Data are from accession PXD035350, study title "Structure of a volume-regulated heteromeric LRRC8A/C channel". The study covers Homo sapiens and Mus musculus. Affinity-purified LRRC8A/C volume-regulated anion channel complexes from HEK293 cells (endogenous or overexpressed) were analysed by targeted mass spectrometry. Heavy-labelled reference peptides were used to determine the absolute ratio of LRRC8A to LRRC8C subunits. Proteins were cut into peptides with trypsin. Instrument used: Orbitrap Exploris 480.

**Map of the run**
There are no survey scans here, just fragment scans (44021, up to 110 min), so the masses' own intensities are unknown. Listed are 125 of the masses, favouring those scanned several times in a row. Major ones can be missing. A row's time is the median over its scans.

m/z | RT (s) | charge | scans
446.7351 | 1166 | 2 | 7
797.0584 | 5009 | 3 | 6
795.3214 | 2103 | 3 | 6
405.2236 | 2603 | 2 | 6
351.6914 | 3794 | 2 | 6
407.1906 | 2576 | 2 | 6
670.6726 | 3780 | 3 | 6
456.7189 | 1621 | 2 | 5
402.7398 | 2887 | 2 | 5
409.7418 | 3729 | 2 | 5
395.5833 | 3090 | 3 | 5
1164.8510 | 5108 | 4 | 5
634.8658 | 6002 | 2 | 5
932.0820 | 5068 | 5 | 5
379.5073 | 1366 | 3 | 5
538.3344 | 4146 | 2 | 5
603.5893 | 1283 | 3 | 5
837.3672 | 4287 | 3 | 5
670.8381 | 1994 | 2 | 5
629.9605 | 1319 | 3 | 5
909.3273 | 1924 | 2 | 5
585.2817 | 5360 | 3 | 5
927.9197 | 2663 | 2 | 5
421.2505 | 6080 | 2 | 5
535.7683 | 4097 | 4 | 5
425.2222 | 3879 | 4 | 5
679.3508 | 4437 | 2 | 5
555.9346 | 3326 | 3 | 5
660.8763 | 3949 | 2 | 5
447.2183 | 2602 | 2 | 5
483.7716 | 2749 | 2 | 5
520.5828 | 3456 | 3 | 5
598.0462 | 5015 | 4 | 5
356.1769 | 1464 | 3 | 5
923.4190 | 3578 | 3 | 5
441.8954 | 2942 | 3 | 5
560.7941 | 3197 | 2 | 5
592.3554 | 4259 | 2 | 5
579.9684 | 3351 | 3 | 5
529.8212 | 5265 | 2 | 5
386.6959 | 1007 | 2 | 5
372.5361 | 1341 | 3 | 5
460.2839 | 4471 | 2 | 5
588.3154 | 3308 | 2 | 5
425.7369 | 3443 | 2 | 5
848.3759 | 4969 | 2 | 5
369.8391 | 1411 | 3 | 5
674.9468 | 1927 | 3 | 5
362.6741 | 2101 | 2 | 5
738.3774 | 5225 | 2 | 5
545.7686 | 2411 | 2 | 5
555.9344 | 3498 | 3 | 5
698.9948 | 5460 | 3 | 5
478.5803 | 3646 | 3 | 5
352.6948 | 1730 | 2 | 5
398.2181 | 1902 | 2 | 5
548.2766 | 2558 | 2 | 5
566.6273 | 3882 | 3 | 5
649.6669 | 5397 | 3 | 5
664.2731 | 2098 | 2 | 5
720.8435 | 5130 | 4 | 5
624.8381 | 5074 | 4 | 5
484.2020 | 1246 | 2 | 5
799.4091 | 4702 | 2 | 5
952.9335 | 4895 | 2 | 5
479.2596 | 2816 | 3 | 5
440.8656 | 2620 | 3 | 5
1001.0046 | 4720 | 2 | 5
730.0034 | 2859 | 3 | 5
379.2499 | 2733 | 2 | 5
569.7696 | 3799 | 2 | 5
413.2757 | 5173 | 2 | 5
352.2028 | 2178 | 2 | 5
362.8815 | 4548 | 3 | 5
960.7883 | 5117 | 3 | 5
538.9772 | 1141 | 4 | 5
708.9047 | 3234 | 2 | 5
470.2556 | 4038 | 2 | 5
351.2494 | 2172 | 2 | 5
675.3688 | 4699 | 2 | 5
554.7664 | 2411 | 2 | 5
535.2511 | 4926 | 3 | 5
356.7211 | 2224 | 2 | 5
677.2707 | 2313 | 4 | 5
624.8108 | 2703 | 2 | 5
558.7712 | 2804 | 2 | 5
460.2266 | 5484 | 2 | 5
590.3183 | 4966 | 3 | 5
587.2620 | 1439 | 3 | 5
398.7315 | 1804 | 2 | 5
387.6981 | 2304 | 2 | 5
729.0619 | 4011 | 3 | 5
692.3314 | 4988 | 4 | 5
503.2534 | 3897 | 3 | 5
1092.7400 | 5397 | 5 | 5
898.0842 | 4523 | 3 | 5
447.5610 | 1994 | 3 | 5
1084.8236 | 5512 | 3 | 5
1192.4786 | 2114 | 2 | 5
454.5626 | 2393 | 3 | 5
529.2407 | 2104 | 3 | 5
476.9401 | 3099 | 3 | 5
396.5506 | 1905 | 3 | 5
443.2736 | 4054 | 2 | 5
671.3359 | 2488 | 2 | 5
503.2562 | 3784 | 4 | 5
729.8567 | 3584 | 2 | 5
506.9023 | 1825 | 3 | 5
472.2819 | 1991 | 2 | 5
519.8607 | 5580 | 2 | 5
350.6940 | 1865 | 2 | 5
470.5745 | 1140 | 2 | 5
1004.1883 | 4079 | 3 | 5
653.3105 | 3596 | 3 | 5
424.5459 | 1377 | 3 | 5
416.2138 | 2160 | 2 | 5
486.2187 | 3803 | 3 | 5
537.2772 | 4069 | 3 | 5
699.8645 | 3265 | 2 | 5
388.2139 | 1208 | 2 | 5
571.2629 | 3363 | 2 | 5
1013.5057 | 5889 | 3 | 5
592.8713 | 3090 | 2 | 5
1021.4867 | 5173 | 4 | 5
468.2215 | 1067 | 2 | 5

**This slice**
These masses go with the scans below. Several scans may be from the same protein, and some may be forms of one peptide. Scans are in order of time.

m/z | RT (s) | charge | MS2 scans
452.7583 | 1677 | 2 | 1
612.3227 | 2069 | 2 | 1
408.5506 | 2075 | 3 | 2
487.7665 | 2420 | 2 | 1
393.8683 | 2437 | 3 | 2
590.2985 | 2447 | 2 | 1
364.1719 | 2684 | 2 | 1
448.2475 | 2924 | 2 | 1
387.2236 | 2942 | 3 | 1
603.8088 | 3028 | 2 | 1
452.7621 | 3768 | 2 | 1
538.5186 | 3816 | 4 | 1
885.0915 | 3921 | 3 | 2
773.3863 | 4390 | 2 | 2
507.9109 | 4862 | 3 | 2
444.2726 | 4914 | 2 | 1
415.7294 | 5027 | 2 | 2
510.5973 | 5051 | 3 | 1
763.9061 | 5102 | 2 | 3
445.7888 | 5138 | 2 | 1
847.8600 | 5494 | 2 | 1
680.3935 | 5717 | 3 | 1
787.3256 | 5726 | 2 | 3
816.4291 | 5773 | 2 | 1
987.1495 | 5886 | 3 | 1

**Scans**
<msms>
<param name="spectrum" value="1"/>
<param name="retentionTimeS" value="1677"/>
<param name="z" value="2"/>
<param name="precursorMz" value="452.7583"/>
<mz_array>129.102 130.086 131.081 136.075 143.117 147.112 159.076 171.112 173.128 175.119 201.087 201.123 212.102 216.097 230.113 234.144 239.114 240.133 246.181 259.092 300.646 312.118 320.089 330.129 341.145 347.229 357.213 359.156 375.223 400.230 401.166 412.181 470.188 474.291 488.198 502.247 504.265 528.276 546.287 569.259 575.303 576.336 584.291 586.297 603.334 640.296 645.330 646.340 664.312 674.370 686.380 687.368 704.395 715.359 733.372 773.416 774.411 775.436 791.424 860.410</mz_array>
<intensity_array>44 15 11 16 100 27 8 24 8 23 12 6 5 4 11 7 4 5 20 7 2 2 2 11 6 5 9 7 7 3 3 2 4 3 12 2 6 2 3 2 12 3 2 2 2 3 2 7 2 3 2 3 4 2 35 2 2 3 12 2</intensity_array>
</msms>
Peak assignments: 147.112 y1 +K | 234.144 y2 +S | 347.229 y3 +L | 576.336 y5 +TQ | 704.395 y6 +Q | 791.424 y7 +S | 201.123 b2 +LS | 129.102 y1-H2O | 130.086 y1-NH3 | 686.380 y6-H2O | 687.368 y6-NH3 | 773.416 y7-H2O | 173.128 a2
Interpretation: LSQTQLSK
Chance of being right: 0.99
From: tRNA (guanosine(18)-2'-O)-methyltransferase TARBP1 (TARBP1, Q13395)

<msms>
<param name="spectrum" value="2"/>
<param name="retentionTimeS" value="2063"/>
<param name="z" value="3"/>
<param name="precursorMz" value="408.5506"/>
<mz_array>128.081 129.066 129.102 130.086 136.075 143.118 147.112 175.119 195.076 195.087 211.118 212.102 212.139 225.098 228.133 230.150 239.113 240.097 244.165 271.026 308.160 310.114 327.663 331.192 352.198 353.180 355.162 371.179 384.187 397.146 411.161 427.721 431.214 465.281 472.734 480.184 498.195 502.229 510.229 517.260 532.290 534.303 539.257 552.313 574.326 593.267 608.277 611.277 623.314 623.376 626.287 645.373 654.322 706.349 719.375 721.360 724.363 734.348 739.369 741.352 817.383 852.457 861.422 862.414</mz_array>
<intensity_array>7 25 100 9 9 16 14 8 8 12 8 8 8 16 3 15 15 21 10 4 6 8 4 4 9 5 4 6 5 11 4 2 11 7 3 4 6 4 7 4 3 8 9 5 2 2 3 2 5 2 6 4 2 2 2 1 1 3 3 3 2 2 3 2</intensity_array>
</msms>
Peak assignments: 244.165 y2 +KP | 517.260 y5 +GDT | 654.322 y6 +H | 327.663 y6^2 | 741.352 y7 +S | 371.179 y7^2 | 427.721 y8^2 +L | 239.113 b2-H2O | 240.097 b2-NH3 | 352.198 b3-H2O | 353.180 b3-NH3 | 465.281 b4-H2O | 552.313 b5-H2O | 861.422 b8-H2O | 431.214 b8-H2O^2 | 310.114 HGD internal | 397.146 SHGD internal | 411.161 HGDT internal
Interpretation: QQLLSHGDTKP
Chance of being right: 0.99
From: tRNA (guanosine(18)-2'-O)-methyltransferase TARBP1 (TARBP1, Q13395)

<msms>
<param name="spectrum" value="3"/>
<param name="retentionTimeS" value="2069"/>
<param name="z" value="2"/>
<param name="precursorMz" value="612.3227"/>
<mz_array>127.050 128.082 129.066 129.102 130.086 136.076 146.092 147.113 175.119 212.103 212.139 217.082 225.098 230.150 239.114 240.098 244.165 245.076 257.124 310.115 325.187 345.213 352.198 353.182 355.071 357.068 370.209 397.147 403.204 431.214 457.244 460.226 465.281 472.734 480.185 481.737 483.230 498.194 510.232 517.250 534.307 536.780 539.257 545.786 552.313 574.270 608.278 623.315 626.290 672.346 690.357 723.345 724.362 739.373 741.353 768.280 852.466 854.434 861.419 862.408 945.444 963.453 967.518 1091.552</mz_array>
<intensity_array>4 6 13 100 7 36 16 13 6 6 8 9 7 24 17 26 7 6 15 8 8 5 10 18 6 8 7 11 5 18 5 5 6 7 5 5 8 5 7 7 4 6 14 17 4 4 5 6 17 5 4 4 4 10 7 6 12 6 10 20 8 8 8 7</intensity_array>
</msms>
Peak assignments: 244.165 y2 +KP | 345.213 y3 +T | 741.353 y7 | 854.434 y8 +L | 967.518 y9 +L | 257.124 b2 +QQ | 370.209 b3 +L | 723.345 y7-H2O | 239.114 b2-H2O | 240.098 b2-NH3 | 352.198 b3-H2O | 353.182 b3-NH3 | 465.281 b4-H2O | 552.313 b5-H2O | 690.357 b6-NH3 | 861.419 b8-H2O | 862.408 b8-NH3 | 431.214 b8-H2O^2 | 963.453 b9-NH3 | 481.737 b9-H2O^2 | 1091.552 b10-NH3 | 545.786 b10-H2O^2 | 310.115 HGD internal | 397.147 SHGD internal
Interpretation: QQLLSHGDTKP
Chance of being right: 0.99
From: tRNA (guanosine(18)-2'-O)-methyltransferase TARBP1 (TARBP1, Q13395)

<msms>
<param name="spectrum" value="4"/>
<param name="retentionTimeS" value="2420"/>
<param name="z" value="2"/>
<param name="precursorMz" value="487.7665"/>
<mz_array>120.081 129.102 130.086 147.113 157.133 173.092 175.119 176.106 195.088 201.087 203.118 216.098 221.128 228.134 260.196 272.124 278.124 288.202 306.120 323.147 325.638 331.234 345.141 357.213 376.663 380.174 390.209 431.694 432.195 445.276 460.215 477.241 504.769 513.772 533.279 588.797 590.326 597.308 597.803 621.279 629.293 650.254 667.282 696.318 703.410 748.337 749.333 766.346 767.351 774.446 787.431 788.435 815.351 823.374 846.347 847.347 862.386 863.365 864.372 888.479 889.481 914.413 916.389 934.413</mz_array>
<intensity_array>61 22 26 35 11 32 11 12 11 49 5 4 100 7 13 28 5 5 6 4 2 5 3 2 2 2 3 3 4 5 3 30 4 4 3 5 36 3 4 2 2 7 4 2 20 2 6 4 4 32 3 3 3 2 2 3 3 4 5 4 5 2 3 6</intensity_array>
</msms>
Peak assignments: 175.119 y1 +R | 390.209 y3 +QS | 477.241 y4 +S | 590.326 y5 +L | 703.410 y6 +L | 774.446 y7 +A | 201.087 b2 +AE | 272.124 b3 +A | 460.215 y4-NH3 | 173.092 a2
Interpretation: AEALLSQSR
Chance of being right: 0.99
From: tRNA (guanosine(18)-2'-O)-methyltransferase TARBP1 (TARBP1, Q13395)

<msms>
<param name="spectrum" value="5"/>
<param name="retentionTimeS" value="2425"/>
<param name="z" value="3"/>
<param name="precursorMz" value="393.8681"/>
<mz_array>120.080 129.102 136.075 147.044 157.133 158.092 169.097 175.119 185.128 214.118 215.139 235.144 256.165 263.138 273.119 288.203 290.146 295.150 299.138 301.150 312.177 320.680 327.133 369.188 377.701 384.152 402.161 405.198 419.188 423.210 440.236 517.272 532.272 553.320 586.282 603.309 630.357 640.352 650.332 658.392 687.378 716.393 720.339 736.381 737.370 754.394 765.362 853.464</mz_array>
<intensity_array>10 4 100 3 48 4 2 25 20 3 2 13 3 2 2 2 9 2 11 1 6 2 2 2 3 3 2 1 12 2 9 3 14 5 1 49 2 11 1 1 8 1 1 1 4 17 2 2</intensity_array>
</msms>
Peak assignments: 175.119 y1 +R | 312.177 y2 +H | 440.236 y3 +Q | 553.320 y4 +L | 640.352 y5 +S | 320.680 y5^2 | 754.394 y6 +N | 377.701 y6^2 | 853.464 y7 +V | 327.133 b2 +YY | 158.092 y1-NH3 | 295.150 y2-NH3 | 423.210 y3-NH3 | 736.381 y6-H2O | 737.370 y6-NH3 | 369.188 y6-NH3^2 | 299.138 a2 | 214.118 VN internal | 235.144 YV-CO internal | 263.138 YV internal | 301.150 VNS internal | 136.075 imm(Y)
Interpretation: YYVNSLQHR
Chance of being right: 0.99
From: tRNA (guanosine(18)-2'-O)-methyltransferase TARBP1 (TARBP1, Q13395)

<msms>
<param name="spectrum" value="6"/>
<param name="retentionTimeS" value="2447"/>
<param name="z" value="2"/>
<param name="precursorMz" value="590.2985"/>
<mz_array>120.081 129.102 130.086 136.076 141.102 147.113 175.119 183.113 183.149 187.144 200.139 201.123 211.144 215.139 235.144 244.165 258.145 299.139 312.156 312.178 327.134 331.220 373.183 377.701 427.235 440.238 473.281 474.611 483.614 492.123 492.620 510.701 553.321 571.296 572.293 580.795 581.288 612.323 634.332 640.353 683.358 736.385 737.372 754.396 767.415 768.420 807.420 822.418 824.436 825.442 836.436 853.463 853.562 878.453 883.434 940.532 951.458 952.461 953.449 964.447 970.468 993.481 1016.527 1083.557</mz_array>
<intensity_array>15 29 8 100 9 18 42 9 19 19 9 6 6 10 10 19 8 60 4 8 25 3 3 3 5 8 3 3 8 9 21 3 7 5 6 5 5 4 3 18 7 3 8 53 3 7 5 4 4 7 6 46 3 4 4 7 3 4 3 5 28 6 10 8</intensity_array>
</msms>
The same neutral mass as scan 5, at another charge and at about the same time. Recurring here: that scan's y1, y2, y3, y4, y5, y6, y6^2 and y7.
Peak assignments: 175.119 y1 +R | 312.178 y2 +H | 440.238 y3 +Q | 553.321 y4 +L | 640.353 y5 +S | 754.396 y6 +N | 377.701 y6^2 | 853.463 y7 +V | 427.235 y7^2 | 1016.527 y8 +Y | 327.134 b2 +YY | 736.385 y6-H2O | 737.372 y6-NH3 | 836.436 y7-NH3 | 299.139 a2 | 183.113 SL-H2O internal | 201.123 SL internal | 136.076 imm(Y)
Interpretation: YYVNSLQHR
Chance of being right: 0.99
From: tRNA (guanosine(18)-2'-O)-methyltransferase TARBP1 (TARBP1, Q13395)

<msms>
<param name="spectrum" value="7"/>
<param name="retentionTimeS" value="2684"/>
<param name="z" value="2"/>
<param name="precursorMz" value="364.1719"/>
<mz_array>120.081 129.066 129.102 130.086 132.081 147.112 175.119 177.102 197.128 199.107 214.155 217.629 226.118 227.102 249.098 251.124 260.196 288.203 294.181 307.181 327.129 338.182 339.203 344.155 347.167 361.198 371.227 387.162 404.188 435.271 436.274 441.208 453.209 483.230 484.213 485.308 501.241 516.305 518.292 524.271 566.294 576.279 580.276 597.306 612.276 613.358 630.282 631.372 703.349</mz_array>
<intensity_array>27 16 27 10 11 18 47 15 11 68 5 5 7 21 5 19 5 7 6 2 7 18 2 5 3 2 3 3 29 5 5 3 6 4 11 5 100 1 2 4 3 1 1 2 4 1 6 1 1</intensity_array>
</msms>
Peak assignments: 175.119 y1 +R | 347.167 y3 +GD | 404.188 y4 +G | 501.241 y5 +P | 251.124 y5^2 | 630.282 y6 +E | 227.102 b2 +PE | 387.162 y4-NH3 | 483.230 y5-H2O | 484.213 y5-NH3 | 612.276 y6-H2O | 199.107 a2 | 327.129 PGGD internal
Interpretation: PEPGGDR
Chance of being right: 0.99
From: tRNA (guanosine(18)-2'-O)-methyltransferase TARBP1 (TARBP1, Q13395)

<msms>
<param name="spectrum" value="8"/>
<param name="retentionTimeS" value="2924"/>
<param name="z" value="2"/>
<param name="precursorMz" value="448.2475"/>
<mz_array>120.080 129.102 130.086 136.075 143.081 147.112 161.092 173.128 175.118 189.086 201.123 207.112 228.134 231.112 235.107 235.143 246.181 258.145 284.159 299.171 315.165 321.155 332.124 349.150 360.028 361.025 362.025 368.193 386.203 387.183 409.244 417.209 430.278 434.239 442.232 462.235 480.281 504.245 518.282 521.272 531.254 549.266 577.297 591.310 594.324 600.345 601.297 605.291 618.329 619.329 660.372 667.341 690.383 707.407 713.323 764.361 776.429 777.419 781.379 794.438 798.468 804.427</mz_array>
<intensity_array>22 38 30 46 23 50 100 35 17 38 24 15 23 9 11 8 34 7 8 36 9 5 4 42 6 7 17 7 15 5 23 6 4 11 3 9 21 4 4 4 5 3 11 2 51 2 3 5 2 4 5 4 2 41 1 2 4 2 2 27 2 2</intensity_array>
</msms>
Peak assignments: 147.112 y1 +K | 246.181 y2 +V | 409.244 y3 +Y | 480.281 y4 +A | 594.324 y5 +N | 707.407 y6 +L | 794.438 y7 +S | 189.086 b2 +TS | 129.102 y1-H2O | 130.086 y1-NH3 | 577.297 y5-NH3 | 690.383 y6-NH3 | 776.429 y7-H2O | 777.419 y7-NH3 | 284.159 b3-H2O | 161.092 a2 | 173.128 SL-CO internal | 201.123 SL internal | 207.112 AY-CO internal | 228.134 LN internal | 235.107 AY internal | 299.171 LNA internal | 315.165 SLN internal | 349.150 NAY internal | 386.203 SLNA internal | 462.235 LNAY internal | 136.075 imm(Y)
Interpretation: TSLNAYVK
Chance of being right: 0.99
From: tRNA (guanosine(18)-2'-O)-methyltransferase TARBP1 (TARBP1, Q13395)

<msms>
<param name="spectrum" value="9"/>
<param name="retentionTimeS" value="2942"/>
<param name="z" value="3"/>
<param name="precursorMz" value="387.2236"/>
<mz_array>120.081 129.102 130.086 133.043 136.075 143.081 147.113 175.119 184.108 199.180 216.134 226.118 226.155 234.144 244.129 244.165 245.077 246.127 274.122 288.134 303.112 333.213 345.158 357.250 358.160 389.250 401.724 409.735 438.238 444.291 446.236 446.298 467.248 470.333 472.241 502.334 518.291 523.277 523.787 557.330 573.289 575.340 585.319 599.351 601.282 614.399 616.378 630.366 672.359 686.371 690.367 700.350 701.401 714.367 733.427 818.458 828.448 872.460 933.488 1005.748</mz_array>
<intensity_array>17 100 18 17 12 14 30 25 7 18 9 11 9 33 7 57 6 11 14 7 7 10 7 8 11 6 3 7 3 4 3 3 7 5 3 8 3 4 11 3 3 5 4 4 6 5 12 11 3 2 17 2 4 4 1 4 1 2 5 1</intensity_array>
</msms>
Peak assignments: 147.113 y1 +K | 234.144 y2 +S | 333.213 y3 +V | 446.298 y4 +L | 575.340 y5 +E | 690.367 y6 +D | 818.458 y7 +K | 409.735 y7^2 | 933.488 y8 +D | 467.248 y8^2 | 523.787 y9^2 +L | 585.319 b5 | 714.367 b6 +E | 129.102 y1-H2O | 130.086 y1-NH3 | 216.134 y2-H2O | 557.330 y5-H2O | 672.359 y6-H2O | 199.180 a2 | 686.371 a6 | 358.160 DEL internal | 472.241 LDKD internal
Interpretation: LLDKDELVSK
Chance of being right: 0.99
From: tRNA (guanosine(18)-2'-O)-methyltransferase TARBP1 (TARBP1, Q13395)

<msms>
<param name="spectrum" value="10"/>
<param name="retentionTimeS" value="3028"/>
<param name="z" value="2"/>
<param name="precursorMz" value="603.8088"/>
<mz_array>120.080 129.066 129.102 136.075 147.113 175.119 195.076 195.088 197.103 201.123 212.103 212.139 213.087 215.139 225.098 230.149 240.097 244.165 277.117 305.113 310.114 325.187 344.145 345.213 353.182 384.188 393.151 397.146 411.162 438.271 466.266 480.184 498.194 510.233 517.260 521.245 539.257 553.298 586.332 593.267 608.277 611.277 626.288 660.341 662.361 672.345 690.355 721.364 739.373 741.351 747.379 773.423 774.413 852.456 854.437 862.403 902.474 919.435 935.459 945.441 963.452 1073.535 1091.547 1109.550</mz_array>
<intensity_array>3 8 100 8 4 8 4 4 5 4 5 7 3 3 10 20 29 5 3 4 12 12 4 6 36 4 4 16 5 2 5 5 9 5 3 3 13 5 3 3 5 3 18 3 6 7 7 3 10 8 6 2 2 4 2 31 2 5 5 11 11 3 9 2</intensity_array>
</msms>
Against scan 2, this peptide measures about 17.03 Da lighter. Shared peaks include that scan's y2, y5 and y7.
Peak assignments: 244.165 y2 +KP | 345.213 y3 +T | 517.260 y5 +GD | 741.351 y7 +SH | 854.437 y8 +L | 240.097 b2 +[-17.0265]-QQ | 353.182 b3 +L | 466.266 b4 +L | 553.298 b5 +S | 690.355 b6 +H | 747.379 b7 +G | 862.403 b8 +D | 963.452 b9 +T | 1091.547 b10 +K | 672.345 b6-H2O | 945.441 b9-H2O | 1073.535 b10-H2O | 212.103 a2 | 325.187 a3 | 438.271 a4 | 662.361 a6 | 935.459 a9 | 310.114 HGD internal | 397.146 SHGD internal | 411.162 HGDT internal
Interpretation: [-17.0265]-QQLLSHGDTKP
Chance of being right: 0.99
From: tRNA (guanosine(18)-2'-O)-methyltransferase TARBP1 (TARBP1, Q13395)

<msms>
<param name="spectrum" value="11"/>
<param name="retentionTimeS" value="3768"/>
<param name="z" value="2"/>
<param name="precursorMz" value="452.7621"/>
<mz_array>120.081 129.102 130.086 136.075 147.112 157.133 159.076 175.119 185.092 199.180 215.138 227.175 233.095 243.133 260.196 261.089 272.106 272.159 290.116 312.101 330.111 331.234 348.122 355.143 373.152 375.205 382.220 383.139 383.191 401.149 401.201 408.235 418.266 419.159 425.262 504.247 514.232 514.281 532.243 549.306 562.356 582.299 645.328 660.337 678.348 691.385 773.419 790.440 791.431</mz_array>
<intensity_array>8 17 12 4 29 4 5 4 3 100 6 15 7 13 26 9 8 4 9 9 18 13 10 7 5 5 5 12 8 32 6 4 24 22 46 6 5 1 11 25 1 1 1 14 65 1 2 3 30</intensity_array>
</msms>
Peak assignments: 147.112 y1 +K | 260.196 y2 +I | 331.234 y3 +A | 418.266 y4 +S | 549.306 y5 +M | 678.348 y6 +E | 791.431 y7 +I | 227.175 b2 +II | 645.328 b6 | 129.102 y1-H2O | 130.086 y1-NH3 | 660.337 y6-H2O | 773.419 y7-H2O | 199.180 a2 | 159.076 SA internal | 215.138 IE-CO internal | 233.095 EM-CO internal | 243.133 IE internal | 261.089 EM internal | 272.106 MSA-H2O internal | 272.159 SAI internal | 290.116 MSA internal | 330.111 EMS-H2O internal | 348.122 EMS internal | 419.159 EMSA internal
Interpretation: IIEMSAIK
Chance of being right: 0.99
From: tRNA (guanosine(18)-2'-O)-methyltransferase TARBP1 (TARBP1, Q13395)

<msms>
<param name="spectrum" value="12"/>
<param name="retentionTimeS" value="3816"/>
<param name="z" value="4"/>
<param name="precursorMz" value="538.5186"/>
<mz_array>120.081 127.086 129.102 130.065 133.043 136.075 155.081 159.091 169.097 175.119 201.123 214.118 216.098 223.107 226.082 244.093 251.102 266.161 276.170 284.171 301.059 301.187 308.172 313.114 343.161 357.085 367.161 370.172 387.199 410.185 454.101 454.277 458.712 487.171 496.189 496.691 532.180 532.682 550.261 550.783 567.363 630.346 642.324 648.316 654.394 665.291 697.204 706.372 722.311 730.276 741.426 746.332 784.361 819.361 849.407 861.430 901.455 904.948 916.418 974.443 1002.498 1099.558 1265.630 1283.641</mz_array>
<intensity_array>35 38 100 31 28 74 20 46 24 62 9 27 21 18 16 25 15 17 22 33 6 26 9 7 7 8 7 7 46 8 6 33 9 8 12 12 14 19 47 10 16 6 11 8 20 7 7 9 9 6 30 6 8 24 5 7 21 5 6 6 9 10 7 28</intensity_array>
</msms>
Peak assignments: 284.171 y2 +HK | 454.277 y4 +GL | 567.363 y5 +I | 654.394 y6 +S | 741.426 y7 +S | 901.455 y8 +C[+57.0215] | 1002.498 y9 +T | 1099.558 y10 +P | 1283.641 y12 +PS | 642.324 y12^2 | 706.372 y13^2 +K | 861.430 y15^2 +YF | 904.948 y16^2 +S | 214.118 b2 +VN | 343.161 b3 +E | 129.102 y1-H2O | 266.161 y2-H2O | 1265.630 y12-H2O | 722.311 b6-H2O | 308.172 GLH internal | 120.081 imm(F) | 133.043 imm(C(cam)) | 136.075 imm(Y)
Interpretation: VNESYFKPSPTC[+57.0215]SSIGLHK
Chance of being right: 0.99
From: tRNA (guanosine(18)-2'-O)-methyltransferase TARBP1 (TARBP1, Q13395)

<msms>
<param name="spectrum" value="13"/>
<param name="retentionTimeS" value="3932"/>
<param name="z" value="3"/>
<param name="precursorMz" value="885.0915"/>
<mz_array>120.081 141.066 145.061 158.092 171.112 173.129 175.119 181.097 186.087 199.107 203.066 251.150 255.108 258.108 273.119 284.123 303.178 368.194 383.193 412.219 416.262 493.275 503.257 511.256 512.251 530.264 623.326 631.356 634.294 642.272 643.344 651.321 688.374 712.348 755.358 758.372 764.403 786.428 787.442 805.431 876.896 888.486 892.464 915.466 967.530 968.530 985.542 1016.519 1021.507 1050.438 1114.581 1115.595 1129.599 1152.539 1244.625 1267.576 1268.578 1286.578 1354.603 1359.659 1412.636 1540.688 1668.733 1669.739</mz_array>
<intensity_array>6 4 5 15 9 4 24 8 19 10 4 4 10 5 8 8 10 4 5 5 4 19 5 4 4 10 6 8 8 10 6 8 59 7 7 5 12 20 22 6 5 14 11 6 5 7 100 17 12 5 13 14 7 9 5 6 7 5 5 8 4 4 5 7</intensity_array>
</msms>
Peak assignments: 175.119 y1 +R | 303.178 y2 +Q | 416.262 y3 +I | 631.356 y5 +SQ | 688.374 y6 +G | 787.442 y7 +V | 888.486 y8 +T | 985.542 y9 +P | 493.275 y9^2 | 1114.581 y10 +E | 186.087 b2 +NA | 273.119 b3 +S | 651.321 b6 +IQH | 764.403 b7 +L | 892.464 b8 +Q | 1021.507 b9 +E | 511.256 b9^2 | 1152.539 b10 +M | 1267.576 b11 +D | 634.294 b11^2 | 1354.603 b12 +S | 1668.733 b15 +GQE | 967.530 y9-H2O | 255.108 b3-H2O | 368.194 b4-H2O | 158.092 a2 | 623.326 a6 | 145.061 SG internal | 171.112 PT-CO internal | 181.097 PT-H2O internal | 199.107 PT internal | 203.066 DS internal | 251.150 HL internal | 258.108 QE internal | 1268.578 b11+i | 1669.739 b15+i
Interpretation: NASIQHLQEMDSGQEPTVGSQIQR
Chance of being right: 0.99
From: tRNA (guanosine(18)-2'-O)-methyltransferase TARBP1 (TARBP1, Q13395)

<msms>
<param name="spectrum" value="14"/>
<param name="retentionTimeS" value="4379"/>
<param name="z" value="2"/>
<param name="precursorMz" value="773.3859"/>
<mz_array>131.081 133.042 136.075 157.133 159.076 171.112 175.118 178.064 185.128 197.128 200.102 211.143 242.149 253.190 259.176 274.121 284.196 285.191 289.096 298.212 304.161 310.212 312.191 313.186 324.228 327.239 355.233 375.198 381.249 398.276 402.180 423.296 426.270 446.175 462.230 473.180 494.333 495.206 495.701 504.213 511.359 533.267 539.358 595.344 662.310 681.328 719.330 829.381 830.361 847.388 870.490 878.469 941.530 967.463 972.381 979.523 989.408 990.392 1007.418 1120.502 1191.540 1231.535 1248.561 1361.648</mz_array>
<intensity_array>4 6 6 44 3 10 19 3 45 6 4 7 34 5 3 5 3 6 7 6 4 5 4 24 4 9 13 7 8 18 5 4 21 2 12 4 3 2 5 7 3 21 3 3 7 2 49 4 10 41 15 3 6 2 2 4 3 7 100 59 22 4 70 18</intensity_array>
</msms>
Peak assignments: 175.118 y1 +R | 304.161 y2 +E | 375.198 y3 +A | 462.230 y4 +S | 533.267 y5 +A | 662.310 y6 +E | 719.330 y7 +G | 847.388 y8 +Q | 1007.418 y9 +C[+57.0215] | 504.213 y9^2 | 1120.502 y10 +L | 1191.540 y11 +A | 1248.561 y12 +G | 1361.648 y13 +L | 681.328 y13^2 | 185.128 b2 +AL | 298.212 b3 +L | 355.233 b4 +G | 426.270 b5 +A | 539.358 b6 +L | 829.381 y8-H2O | 830.361 y8-NH3 | 989.408 y9-H2O | 990.392 y9-NH3 | 495.206 y9-H2O^2 | 495.701 y9-NH3^2 | 1231.535 y12-NH3 | 157.133 a2 | 327.239 a4 | 398.276 a5 | 511.359 a6 | 131.081 AS-CO internal | 159.076 AS internal | 171.112 LG internal | 242.149 LGA internal | 274.121 LC[+57.0215] internal | 284.196 LLG internal | 289.096 C[+57.0215]Q internal | 402.180 LC[+57.0215]Q internal | 133.042 imm(C(cam))
Interpretation: ALLGALC[+57.0215]QGEASAER
Chance of being right: 0.99
From: tRNA (guanosine(18)-2'-O)-methyltransferase TARBP1 (TARBP1, Q13395)

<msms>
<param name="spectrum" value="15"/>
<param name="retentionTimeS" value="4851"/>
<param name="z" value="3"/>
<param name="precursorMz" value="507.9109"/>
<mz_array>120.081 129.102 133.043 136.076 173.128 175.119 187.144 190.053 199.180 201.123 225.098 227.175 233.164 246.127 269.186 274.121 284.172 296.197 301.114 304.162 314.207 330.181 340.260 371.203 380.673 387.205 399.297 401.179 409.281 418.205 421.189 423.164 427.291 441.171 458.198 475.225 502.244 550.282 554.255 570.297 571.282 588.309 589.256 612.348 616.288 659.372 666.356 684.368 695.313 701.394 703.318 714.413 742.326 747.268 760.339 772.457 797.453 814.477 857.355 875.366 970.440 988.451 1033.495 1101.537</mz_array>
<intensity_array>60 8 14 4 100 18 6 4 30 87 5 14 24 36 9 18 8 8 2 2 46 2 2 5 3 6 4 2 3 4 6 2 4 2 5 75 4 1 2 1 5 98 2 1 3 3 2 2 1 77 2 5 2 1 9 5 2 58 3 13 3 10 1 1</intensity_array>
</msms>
Peak assignments: 284.172 y2 +HK | 371.203 y3 +S | 502.244 y4 +M | 616.288 y5 +N | 703.318 y6 +S | 760.339 y7 +G | 380.673 y7^2 | 875.366 y8 +D | 988.451 y9 +L | 1101.537 y10 +L | 421.189 b3 +FLC[+57.0215] | 129.102 y1-H2O | 742.326 y7-H2O | 857.355 y8-H2O | 970.440 y9-H2O | 233.164 a2 | 120.081 imm(F) | 133.043 imm(C(cam))
Interpretation: FLC[+57.0215]LLDGSNMSHK
Chance of being right: 0.99
From: tRNA (guanosine(18)-2'-O)-methyltransferase TARBP1 (TARBP1, Q13395)
Another precursor seems to contribute: SLLLLGNER, 2+, precursor 507.80. Ions: 175.119 y1 | 201.123 b2 | 304.162 y2 | 314.207 b3 | 418.205 y3 | 427.291 b4 | 475.225 y4 | 588.309 y5 | 701.394 y6 | 814.477 y7

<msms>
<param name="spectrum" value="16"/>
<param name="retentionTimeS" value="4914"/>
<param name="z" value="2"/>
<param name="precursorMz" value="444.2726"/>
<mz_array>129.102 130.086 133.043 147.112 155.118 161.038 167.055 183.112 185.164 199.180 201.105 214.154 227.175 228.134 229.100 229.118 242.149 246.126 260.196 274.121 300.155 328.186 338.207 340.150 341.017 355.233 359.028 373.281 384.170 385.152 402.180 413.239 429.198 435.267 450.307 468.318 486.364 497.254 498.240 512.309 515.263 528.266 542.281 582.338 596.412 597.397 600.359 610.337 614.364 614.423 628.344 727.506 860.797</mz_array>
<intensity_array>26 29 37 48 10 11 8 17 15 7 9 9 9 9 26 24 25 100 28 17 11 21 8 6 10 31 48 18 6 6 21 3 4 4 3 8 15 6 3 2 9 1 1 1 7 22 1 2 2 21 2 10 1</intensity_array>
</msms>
Peak assignments: 147.112 y1 +K | 260.196 y2 +L | 373.281 y3 +L | 486.364 y4 +L | 614.423 y5 +Q | 727.506 y6 +L | 274.121 b2 +C[+57.0215]L | 402.180 b3 +Q | 515.263 b4 +L | 628.344 b5 +L | 129.102 y1-H2O | 130.086 y1-NH3 | 597.397 y5-NH3 | 384.170 b3-H2O | 385.152 b3-NH3 | 497.254 b4-H2O | 498.240 b4-NH3 | 610.337 b5-H2O | 133.043 a1 | 246.126 a2 | 435.267 prec-H2O^2 | 199.180 LL-CO internal | 214.154 LQ-CO internal | 227.175 LL internal | 242.149 LQ internal | 355.233 LQL internal | 468.318 LQLL internal
Interpretation: C[+57.0215]LQLLLK
Chance of being right: 0.99
From: tRNA (guanosine(18)-2'-O)-methyltransferase TARBP1 (TARBP1, Q13395)

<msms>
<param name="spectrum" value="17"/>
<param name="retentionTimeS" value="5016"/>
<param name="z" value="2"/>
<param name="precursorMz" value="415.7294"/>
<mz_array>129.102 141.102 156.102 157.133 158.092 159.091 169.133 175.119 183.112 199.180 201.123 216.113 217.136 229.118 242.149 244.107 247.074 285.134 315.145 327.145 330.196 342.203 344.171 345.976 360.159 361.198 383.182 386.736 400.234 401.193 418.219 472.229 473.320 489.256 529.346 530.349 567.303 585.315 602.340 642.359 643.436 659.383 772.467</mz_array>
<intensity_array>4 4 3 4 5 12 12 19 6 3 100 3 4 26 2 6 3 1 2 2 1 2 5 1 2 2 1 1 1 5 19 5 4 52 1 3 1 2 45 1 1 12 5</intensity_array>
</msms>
Peak assignments: 175.119 y1 +R | 361.198 y2 +W | 418.219 y3 +G | 489.256 y4 +A | 602.340 y5 +L | 229.118 b2 +DL | 342.203 b3 +L | 158.092 y1-NH3 | 344.171 y2-NH3 | 401.193 y3-NH3 | 472.229 y4-NH3 | 585.315 y5-NH3 | 201.123 a2 | 216.113 GW-CO internal | 242.149 LAG internal | 244.107 GW internal | 315.145 AGW internal | 159.091 imm(W)
Interpretation: DLLAGWR
Chance of being right: 0.99
From: tRNA (guanosine(18)-2'-O)-methyltransferase TARBP1 (TARBP1, Q13395)
Another precursor seems to contribute: LMDLLGEGLKR, 3+, precursor 415.57. Ions: 360.159 b3 | 473.320 y4 | 659.383 y6 | 772.467 y7

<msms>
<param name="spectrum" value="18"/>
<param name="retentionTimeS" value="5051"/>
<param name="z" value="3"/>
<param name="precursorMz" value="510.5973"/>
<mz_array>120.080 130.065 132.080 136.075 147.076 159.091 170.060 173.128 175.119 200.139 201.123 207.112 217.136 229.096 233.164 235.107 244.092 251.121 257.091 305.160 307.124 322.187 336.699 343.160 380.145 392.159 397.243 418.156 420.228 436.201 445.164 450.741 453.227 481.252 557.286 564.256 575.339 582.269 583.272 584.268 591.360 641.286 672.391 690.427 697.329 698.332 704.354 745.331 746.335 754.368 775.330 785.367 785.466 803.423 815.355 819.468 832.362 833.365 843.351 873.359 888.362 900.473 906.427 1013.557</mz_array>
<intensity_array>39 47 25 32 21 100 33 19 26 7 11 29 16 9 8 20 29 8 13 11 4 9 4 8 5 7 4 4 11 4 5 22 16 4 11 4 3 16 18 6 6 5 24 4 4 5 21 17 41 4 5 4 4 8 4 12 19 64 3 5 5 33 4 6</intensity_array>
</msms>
Peak assignments: 420.228 y3 +C[+57.0215]LK | 557.286 y4 +H | 704.354 y5 +F | 803.423 y6 +V | 900.473 y7 +P | 450.741 y7^2 | 1013.557 y8 +L | 418.156 b4 | 147.076 a2 | 120.080 imm(F)
Interpretation: SSDQVLPVFHC[+57.0215]LK
Chance of being right: 0.95
From: tRNA (guanosine(18)-2'-O)-methyltransferase TARBP1 (TARBP1, Q13395)

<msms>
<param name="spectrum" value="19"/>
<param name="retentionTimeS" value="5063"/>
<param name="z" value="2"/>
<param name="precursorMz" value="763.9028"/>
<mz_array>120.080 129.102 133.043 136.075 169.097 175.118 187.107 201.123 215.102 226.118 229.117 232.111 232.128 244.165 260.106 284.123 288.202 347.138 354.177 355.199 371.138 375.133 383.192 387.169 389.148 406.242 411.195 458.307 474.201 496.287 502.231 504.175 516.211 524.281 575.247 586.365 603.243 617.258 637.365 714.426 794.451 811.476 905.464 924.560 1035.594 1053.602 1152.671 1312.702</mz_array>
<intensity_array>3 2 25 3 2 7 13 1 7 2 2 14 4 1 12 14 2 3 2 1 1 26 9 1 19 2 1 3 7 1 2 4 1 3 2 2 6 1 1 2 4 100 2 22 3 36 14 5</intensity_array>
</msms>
Peak assignments: 175.118 y1 +R | 288.202 y2 +I | 458.307 y4 +GI | 586.365 y5 +Q | 714.426 y6 +Q | 811.476 y7 +P | 406.242 y7^2 | 924.560 y8 +I | 1053.602 y9 +E | 1152.671 y10 +V | 1312.702 y11 +C[+57.0215] | 215.102 b2 +DV | 375.133 b3 +C[+57.0215] | 474.201 b4 +V | 603.243 b5 +E | 794.451 y7-NH3 | 1035.594 y9-H2O | 187.107 a2 | 347.138 a3 | 575.247 a5 | 201.123 VE-CO internal | 226.118 PQ internal | 229.117 VE internal | 232.111 VC[+57.0215]-CO internal | 260.106 VC[+57.0215] internal | 354.177 PQQ internal | 371.138 C[+57.0215]VE-H2O internal | 389.148 C[+57.0215]VE internal | 411.195 PQQG internal | 502.231 C[+57.0215]VEI internal | 524.281 PQQGI internal | 637.365 PQQGII internal | 133.043 imm(C(cam))
Interpretation: DVC[+57.0215]VEIPQQGIIR
Chance of being right: 0.99
From: tRNA (guanosine(18)-2'-O)-methyltransferase TARBP1 (TARBP1, Q13395)

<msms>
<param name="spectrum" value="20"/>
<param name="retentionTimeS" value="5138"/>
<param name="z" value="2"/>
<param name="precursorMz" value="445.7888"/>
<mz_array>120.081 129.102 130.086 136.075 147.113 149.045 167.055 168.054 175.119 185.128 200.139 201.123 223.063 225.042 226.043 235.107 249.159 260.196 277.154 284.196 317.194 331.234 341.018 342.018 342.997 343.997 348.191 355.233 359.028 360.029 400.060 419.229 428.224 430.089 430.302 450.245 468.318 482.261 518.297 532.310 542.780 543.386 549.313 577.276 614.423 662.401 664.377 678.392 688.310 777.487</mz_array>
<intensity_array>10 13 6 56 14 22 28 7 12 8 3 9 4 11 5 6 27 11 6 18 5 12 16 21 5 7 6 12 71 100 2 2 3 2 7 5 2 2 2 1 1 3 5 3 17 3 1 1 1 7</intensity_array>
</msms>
Peak assignments: 147.113 y1 +K | 260.196 y2 +L | 331.234 y3 +A | 430.302 y4 +V | 543.386 y5 +L | 614.423 y6 +A | 777.487 y7 +Y | 277.154 b2 +LY | 348.191 b3 +A | 129.102 y1-H2O | 130.086 y1-NH3 | 249.159 a2 | 284.196 ALV internal | 355.233 ALVA internal | 136.075 imm(Y)
Interpretation: LYALVALK
Chance of being right: 0.99
From: tRNA (guanosine(18)-2'-O)-methyltransferase TARBP1 (TARBP1, Q13395)

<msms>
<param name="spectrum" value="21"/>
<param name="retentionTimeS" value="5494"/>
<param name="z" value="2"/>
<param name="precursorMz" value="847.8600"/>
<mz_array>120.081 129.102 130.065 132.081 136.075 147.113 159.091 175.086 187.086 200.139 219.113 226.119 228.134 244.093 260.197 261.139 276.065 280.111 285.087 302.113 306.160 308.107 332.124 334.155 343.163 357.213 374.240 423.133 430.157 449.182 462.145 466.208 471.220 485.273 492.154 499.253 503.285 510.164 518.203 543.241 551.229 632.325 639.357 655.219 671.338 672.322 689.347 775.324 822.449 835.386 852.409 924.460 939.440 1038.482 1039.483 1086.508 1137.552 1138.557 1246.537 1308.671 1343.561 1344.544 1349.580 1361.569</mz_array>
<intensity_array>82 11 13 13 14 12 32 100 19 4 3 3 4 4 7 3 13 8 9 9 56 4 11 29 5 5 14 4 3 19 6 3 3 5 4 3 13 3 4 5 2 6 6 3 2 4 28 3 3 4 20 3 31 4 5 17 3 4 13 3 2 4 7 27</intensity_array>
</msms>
Peak assignments: 147.113 y1 +K | 260.197 y2 +L | 374.240 y3 +N | 503.285 y4 +E | 632.325 y5 +E | 689.347 y6 +G | 852.409 y7 +Y | 939.440 y8 +S | 1086.508 y9 +F | 1246.537 y10 +C[+57.0215] | 1361.569 y11 +D | 334.155 b2 +FW | 449.182 b3 +D | 129.102 y1-H2O | 357.213 y3-NH3 | 485.273 y4-H2O | 671.338 y6-H2O | 672.322 y6-NH3 | 835.386 y7-NH3 | 1343.561 y11-H2O | 1344.544 y11-NH3 | 306.160 a2 | 200.139 NL-CO internal | 228.134 NL internal | 244.093 EN internal | 276.065 DC[+57.0215] internal | 280.111 C[+57.0215]F-CO internal | 302.113 WD internal | 308.107 C[+57.0215]F internal | 423.133 DC[+57.0215]F internal | 430.157 GEEN internal | 462.145 WDC[+57.0215] internal | 510.164 DC[+57.0215]FS internal | 120.081 imm(F) | 136.075 imm(Y) | 159.091 imm(W)
Interpretation: FWDC[+57.0215]FSYGEENLK
Chance of being right: 0.99
From: tRNA (guanosine(18)-2'-O)-methyltransferase TARBP1 (TARBP1, Q13395)

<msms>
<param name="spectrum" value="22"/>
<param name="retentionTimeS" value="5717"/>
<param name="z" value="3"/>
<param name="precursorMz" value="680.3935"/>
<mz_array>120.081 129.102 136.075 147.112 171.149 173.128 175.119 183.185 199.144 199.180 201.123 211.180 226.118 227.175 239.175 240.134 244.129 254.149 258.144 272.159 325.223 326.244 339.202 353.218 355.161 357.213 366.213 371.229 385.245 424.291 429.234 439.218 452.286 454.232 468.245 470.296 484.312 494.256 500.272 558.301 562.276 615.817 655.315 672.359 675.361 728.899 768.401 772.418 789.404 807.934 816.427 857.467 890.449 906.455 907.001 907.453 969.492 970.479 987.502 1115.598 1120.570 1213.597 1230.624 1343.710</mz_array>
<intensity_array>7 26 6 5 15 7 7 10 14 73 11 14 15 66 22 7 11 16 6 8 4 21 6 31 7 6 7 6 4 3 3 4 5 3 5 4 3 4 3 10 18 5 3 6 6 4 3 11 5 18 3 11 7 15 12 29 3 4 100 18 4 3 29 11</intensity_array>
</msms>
Peak assignments: 175.119 y1 +R | 562.276 y5 | 675.361 y6 +L | 789.404 y7 +N | 890.449 y8 +T | 987.502 y9 +P | 494.256 y9^2 | 1115.598 y10 +K | 558.301 y10^2 | 1230.624 y11 +D | 615.817 y11^2 | 1343.710 y12 +I | 672.359 y12^2 | 728.899 y13^2 +L | 772.418 y14^2 +S | 807.934 y15^2 +A | 857.467 y16^2 +V | 907.001 y17^2 +V | 227.175 b2 +LI | 326.244 b3 +V | 969.492 y9-H2O | 970.479 y9-NH3 | 1213.597 y11-NH3 | 199.180 a2 | 171.149 VV-CO internal | 173.128 SL-CO internal | 199.144 VV internal | 201.123 SL internal | 240.134 VAS-H2O internal | 244.129 DK internal | 254.149 ASL-H2O internal | 258.144 VAS internal | 272.159 ASL internal | 357.213 IDK internal | 371.229 VASL internal | 385.245 ASLI internal | 429.234 SLID internal | 470.296 LIDK internal
Interpretation: LIVVASLIDKPTNLGGLC[+57.0215]R
Chance of being right: 0.99
From: tRNA (guanosine(18)-2'-O)-methyltransferase TARBP1 (TARBP1, Q13395)

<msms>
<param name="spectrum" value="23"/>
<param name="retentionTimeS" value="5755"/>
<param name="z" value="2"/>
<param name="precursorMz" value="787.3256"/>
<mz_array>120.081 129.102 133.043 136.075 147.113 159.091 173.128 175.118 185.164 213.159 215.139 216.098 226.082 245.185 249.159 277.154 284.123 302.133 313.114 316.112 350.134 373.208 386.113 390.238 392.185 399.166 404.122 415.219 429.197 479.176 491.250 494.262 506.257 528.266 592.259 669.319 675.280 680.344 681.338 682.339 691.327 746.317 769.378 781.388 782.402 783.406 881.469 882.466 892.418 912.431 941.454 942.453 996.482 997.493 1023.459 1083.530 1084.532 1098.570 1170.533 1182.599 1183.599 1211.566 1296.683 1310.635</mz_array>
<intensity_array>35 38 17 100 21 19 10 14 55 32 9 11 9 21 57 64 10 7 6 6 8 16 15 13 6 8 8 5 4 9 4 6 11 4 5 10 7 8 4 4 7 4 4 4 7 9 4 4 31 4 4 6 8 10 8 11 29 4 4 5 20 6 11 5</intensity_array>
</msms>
Peak assignments: 147.113 y1 +K | 494.262 y4 +FEA | 680.344 y5 +W | 892.418 y7 +PD | 1023.459 y8 +M | 1170.533 y9 +F | 404.122 b3 +ENC[+57.0215] | 129.102 y1-H2O | 226.082 b2-H2O | 386.113 b3-H2O | 216.098 a2 | 120.081 imm(F) | 133.043 imm(C(cam)) | 159.091 imm(W)
Interpretation: ENC[+57.0215]FMPDWFEAK
Chance of being right: 0.99
From: tRNA (guanosine(18)-2'-O)-methyltransferase TARBP1 (TARBP1, Q13395)

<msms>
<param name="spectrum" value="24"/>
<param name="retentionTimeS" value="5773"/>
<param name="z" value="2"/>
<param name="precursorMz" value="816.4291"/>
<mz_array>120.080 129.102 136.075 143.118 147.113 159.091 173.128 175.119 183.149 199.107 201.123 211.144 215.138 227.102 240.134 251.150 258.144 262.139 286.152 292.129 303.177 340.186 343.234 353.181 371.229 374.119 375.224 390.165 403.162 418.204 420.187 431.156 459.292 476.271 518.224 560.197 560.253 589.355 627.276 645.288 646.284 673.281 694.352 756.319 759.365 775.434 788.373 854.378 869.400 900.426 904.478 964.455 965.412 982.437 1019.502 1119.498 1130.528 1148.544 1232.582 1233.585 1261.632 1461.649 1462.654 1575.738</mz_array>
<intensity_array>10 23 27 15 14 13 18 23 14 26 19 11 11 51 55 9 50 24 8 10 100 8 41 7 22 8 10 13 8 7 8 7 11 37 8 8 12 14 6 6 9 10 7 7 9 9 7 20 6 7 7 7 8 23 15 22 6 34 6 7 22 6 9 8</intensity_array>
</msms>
Peak assignments: 147.113 y1 +K | 262.139 y2 +D | 375.224 y3 +I | 476.271 y4 +T | 589.355 y5 +I | 775.434 y6 +W | 904.478 y7 +E | 1019.502 y8 +D | 1148.544 y9 +E | 1261.632 y10 +I | 201.123 b2 +LS | 258.144 b3 +G | 371.229 b4 +L | 129.102 y1-H2O | 1130.528 y9-H2O | 240.134 b3-H2O | 173.128 a2 | 343.234 a4 | 374.119 EDE internal | 431.156 DEW internal | 560.197 EDEW internal | 159.091 imm(W)
Interpretation: LSGLIEDEWITIDK
Chance of being right: 0.99
From: tRNA (guanosine(18)-2'-O)-methyltransferase TARBP1 (TARBP1, Q13395)

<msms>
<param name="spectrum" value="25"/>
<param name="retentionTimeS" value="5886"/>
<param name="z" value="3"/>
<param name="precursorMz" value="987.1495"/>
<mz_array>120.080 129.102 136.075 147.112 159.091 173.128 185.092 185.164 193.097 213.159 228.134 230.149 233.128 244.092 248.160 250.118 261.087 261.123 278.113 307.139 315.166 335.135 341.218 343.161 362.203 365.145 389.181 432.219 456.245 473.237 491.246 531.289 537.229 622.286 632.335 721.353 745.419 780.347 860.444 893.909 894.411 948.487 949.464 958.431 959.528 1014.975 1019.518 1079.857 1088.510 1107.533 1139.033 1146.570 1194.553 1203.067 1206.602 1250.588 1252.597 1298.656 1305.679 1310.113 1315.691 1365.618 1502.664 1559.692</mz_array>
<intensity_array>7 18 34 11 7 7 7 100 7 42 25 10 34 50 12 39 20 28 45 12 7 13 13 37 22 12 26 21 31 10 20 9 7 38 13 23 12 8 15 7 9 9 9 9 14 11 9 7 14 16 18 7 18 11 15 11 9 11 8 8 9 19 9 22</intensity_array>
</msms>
Peak assignments: 147.112 y1 +K | 248.160 y2 +T | 362.203 y3 +N | 491.246 y4 +E | 622.286 y5 +M | 721.353 y6 +V | 948.487 y8 +NI | 1019.518 y9 +A | 1250.588 y11 +C[+57.0215]A | 1365.618 y12 +D | 1502.664 y13 +H | 1559.692 y14 +G | 780.347 y14^2 | 893.909 y16^2 +NL | 958.431 y17^2 +E | 1014.975 y18^2 +I | 1088.510 y19^2 +F | 1139.033 y20^2 +T | 1203.067 y21^2 +Q | 1252.597 y22^2 +V | 1310.113 y23^2 +D | 213.159 b2 +LV | 341.218 b3 +Q | 456.245 b4 +D | 129.102 y1-H2O | 230.149 y2-H2O | 473.237 y4-H2O | 1194.553 y21-NH3^2 | 185.164 a2 | 228.134 VQ internal | 244.092 QD internal | 343.161 VQD internal | 120.080 imm(F) | 894.411 y16^2+i
Interpretation: LVQDVQTFIENLGHDC[+57.0215]AANIVMENTK
Chance of being right: 0.99
From: tRNA (guanosine(18)-2'-O)-methyltransferase TARBP1 (TARBP1, Q13395)

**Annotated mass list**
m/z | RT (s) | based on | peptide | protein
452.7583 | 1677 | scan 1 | LSQTQLSK | TARBP1
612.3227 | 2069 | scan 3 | QQLLSHGDTKP | TARBP1
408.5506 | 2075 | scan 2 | QQLLSHGDTKP | TARBP1
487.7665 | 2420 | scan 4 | AEALLSQSR | TARBP1
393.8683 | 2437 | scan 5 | YYVNSLQHR | TARBP1
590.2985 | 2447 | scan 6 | YYVNSLQHR | TARBP1
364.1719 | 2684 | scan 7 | PEPGGDR | TARBP1
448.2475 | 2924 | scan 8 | TSLNAYVK | TARBP1
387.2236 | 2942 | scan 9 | LLDKDELVSK | TARBP1
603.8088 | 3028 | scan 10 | [-17.0265]-QQLLSHGDTKP | TARBP1
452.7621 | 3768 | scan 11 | IIEMSAIK | TARBP1
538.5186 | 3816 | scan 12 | VNESYFKPSPTC[+57.0215]SSIGLHK | TARBP1
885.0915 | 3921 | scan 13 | NASIQHLQEMDSGQEPTVGSQIQR | TARBP1
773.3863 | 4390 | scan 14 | ALLGALC[+57.0215]QGEASAER | TARBP1
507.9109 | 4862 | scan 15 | FLC[+57.0215]LLDGSNMSHK | TARBP1
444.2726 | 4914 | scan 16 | C[+57.0215]LQLLLK | TARBP1
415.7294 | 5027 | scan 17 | DLLAGWR | TARBP1
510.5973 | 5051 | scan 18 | SSDQVLPVFHC[+57.0215]LK | TARBP1
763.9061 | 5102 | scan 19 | DVC[+57.0215]VEIPQQGIIR | TARBP1
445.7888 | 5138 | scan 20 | LYALVALK | TARBP1
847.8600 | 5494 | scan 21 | FWDC[+57.0215]FSYGEENLK | TARBP1
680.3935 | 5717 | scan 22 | LIVVASLIDKPTNLGGLC[+57.0215]R | TARBP1
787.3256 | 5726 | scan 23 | ENC[+57.0215]FMPDWFEAK | TARBP1
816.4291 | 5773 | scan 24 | LSGLIEDEWITIDK | TARBP1
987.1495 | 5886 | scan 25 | LVQDVQTFIENLGHDC[+57.0215]AANIVMENTK | TARBP1

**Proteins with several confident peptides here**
- Scans 1, 2, 3, 4, 5, 6, 7, 8, 9, 10, 11, 12, 13, 14, 15, 16, 17, 18, 19, 20, 21, 22, 23, 24 and 25: 22 peptides of tRNA (guanosine(18)-2'-O)-methyltransferase TARBP1 (TARBP1, Q13395). These scans cover residues 6-14, 18-32, 127-133, 242-248, 581-607, 623-634, 691-697, 785-808, 940-952, 1025-1032, 1085-1110, 1123-1135, 1145-1154, 1159-1167, 1229-1241, 1288-1295, 1366-1379, 1396-1403, 1464-1482, 1581-1593 and 1611-1621 of its 1621 residues.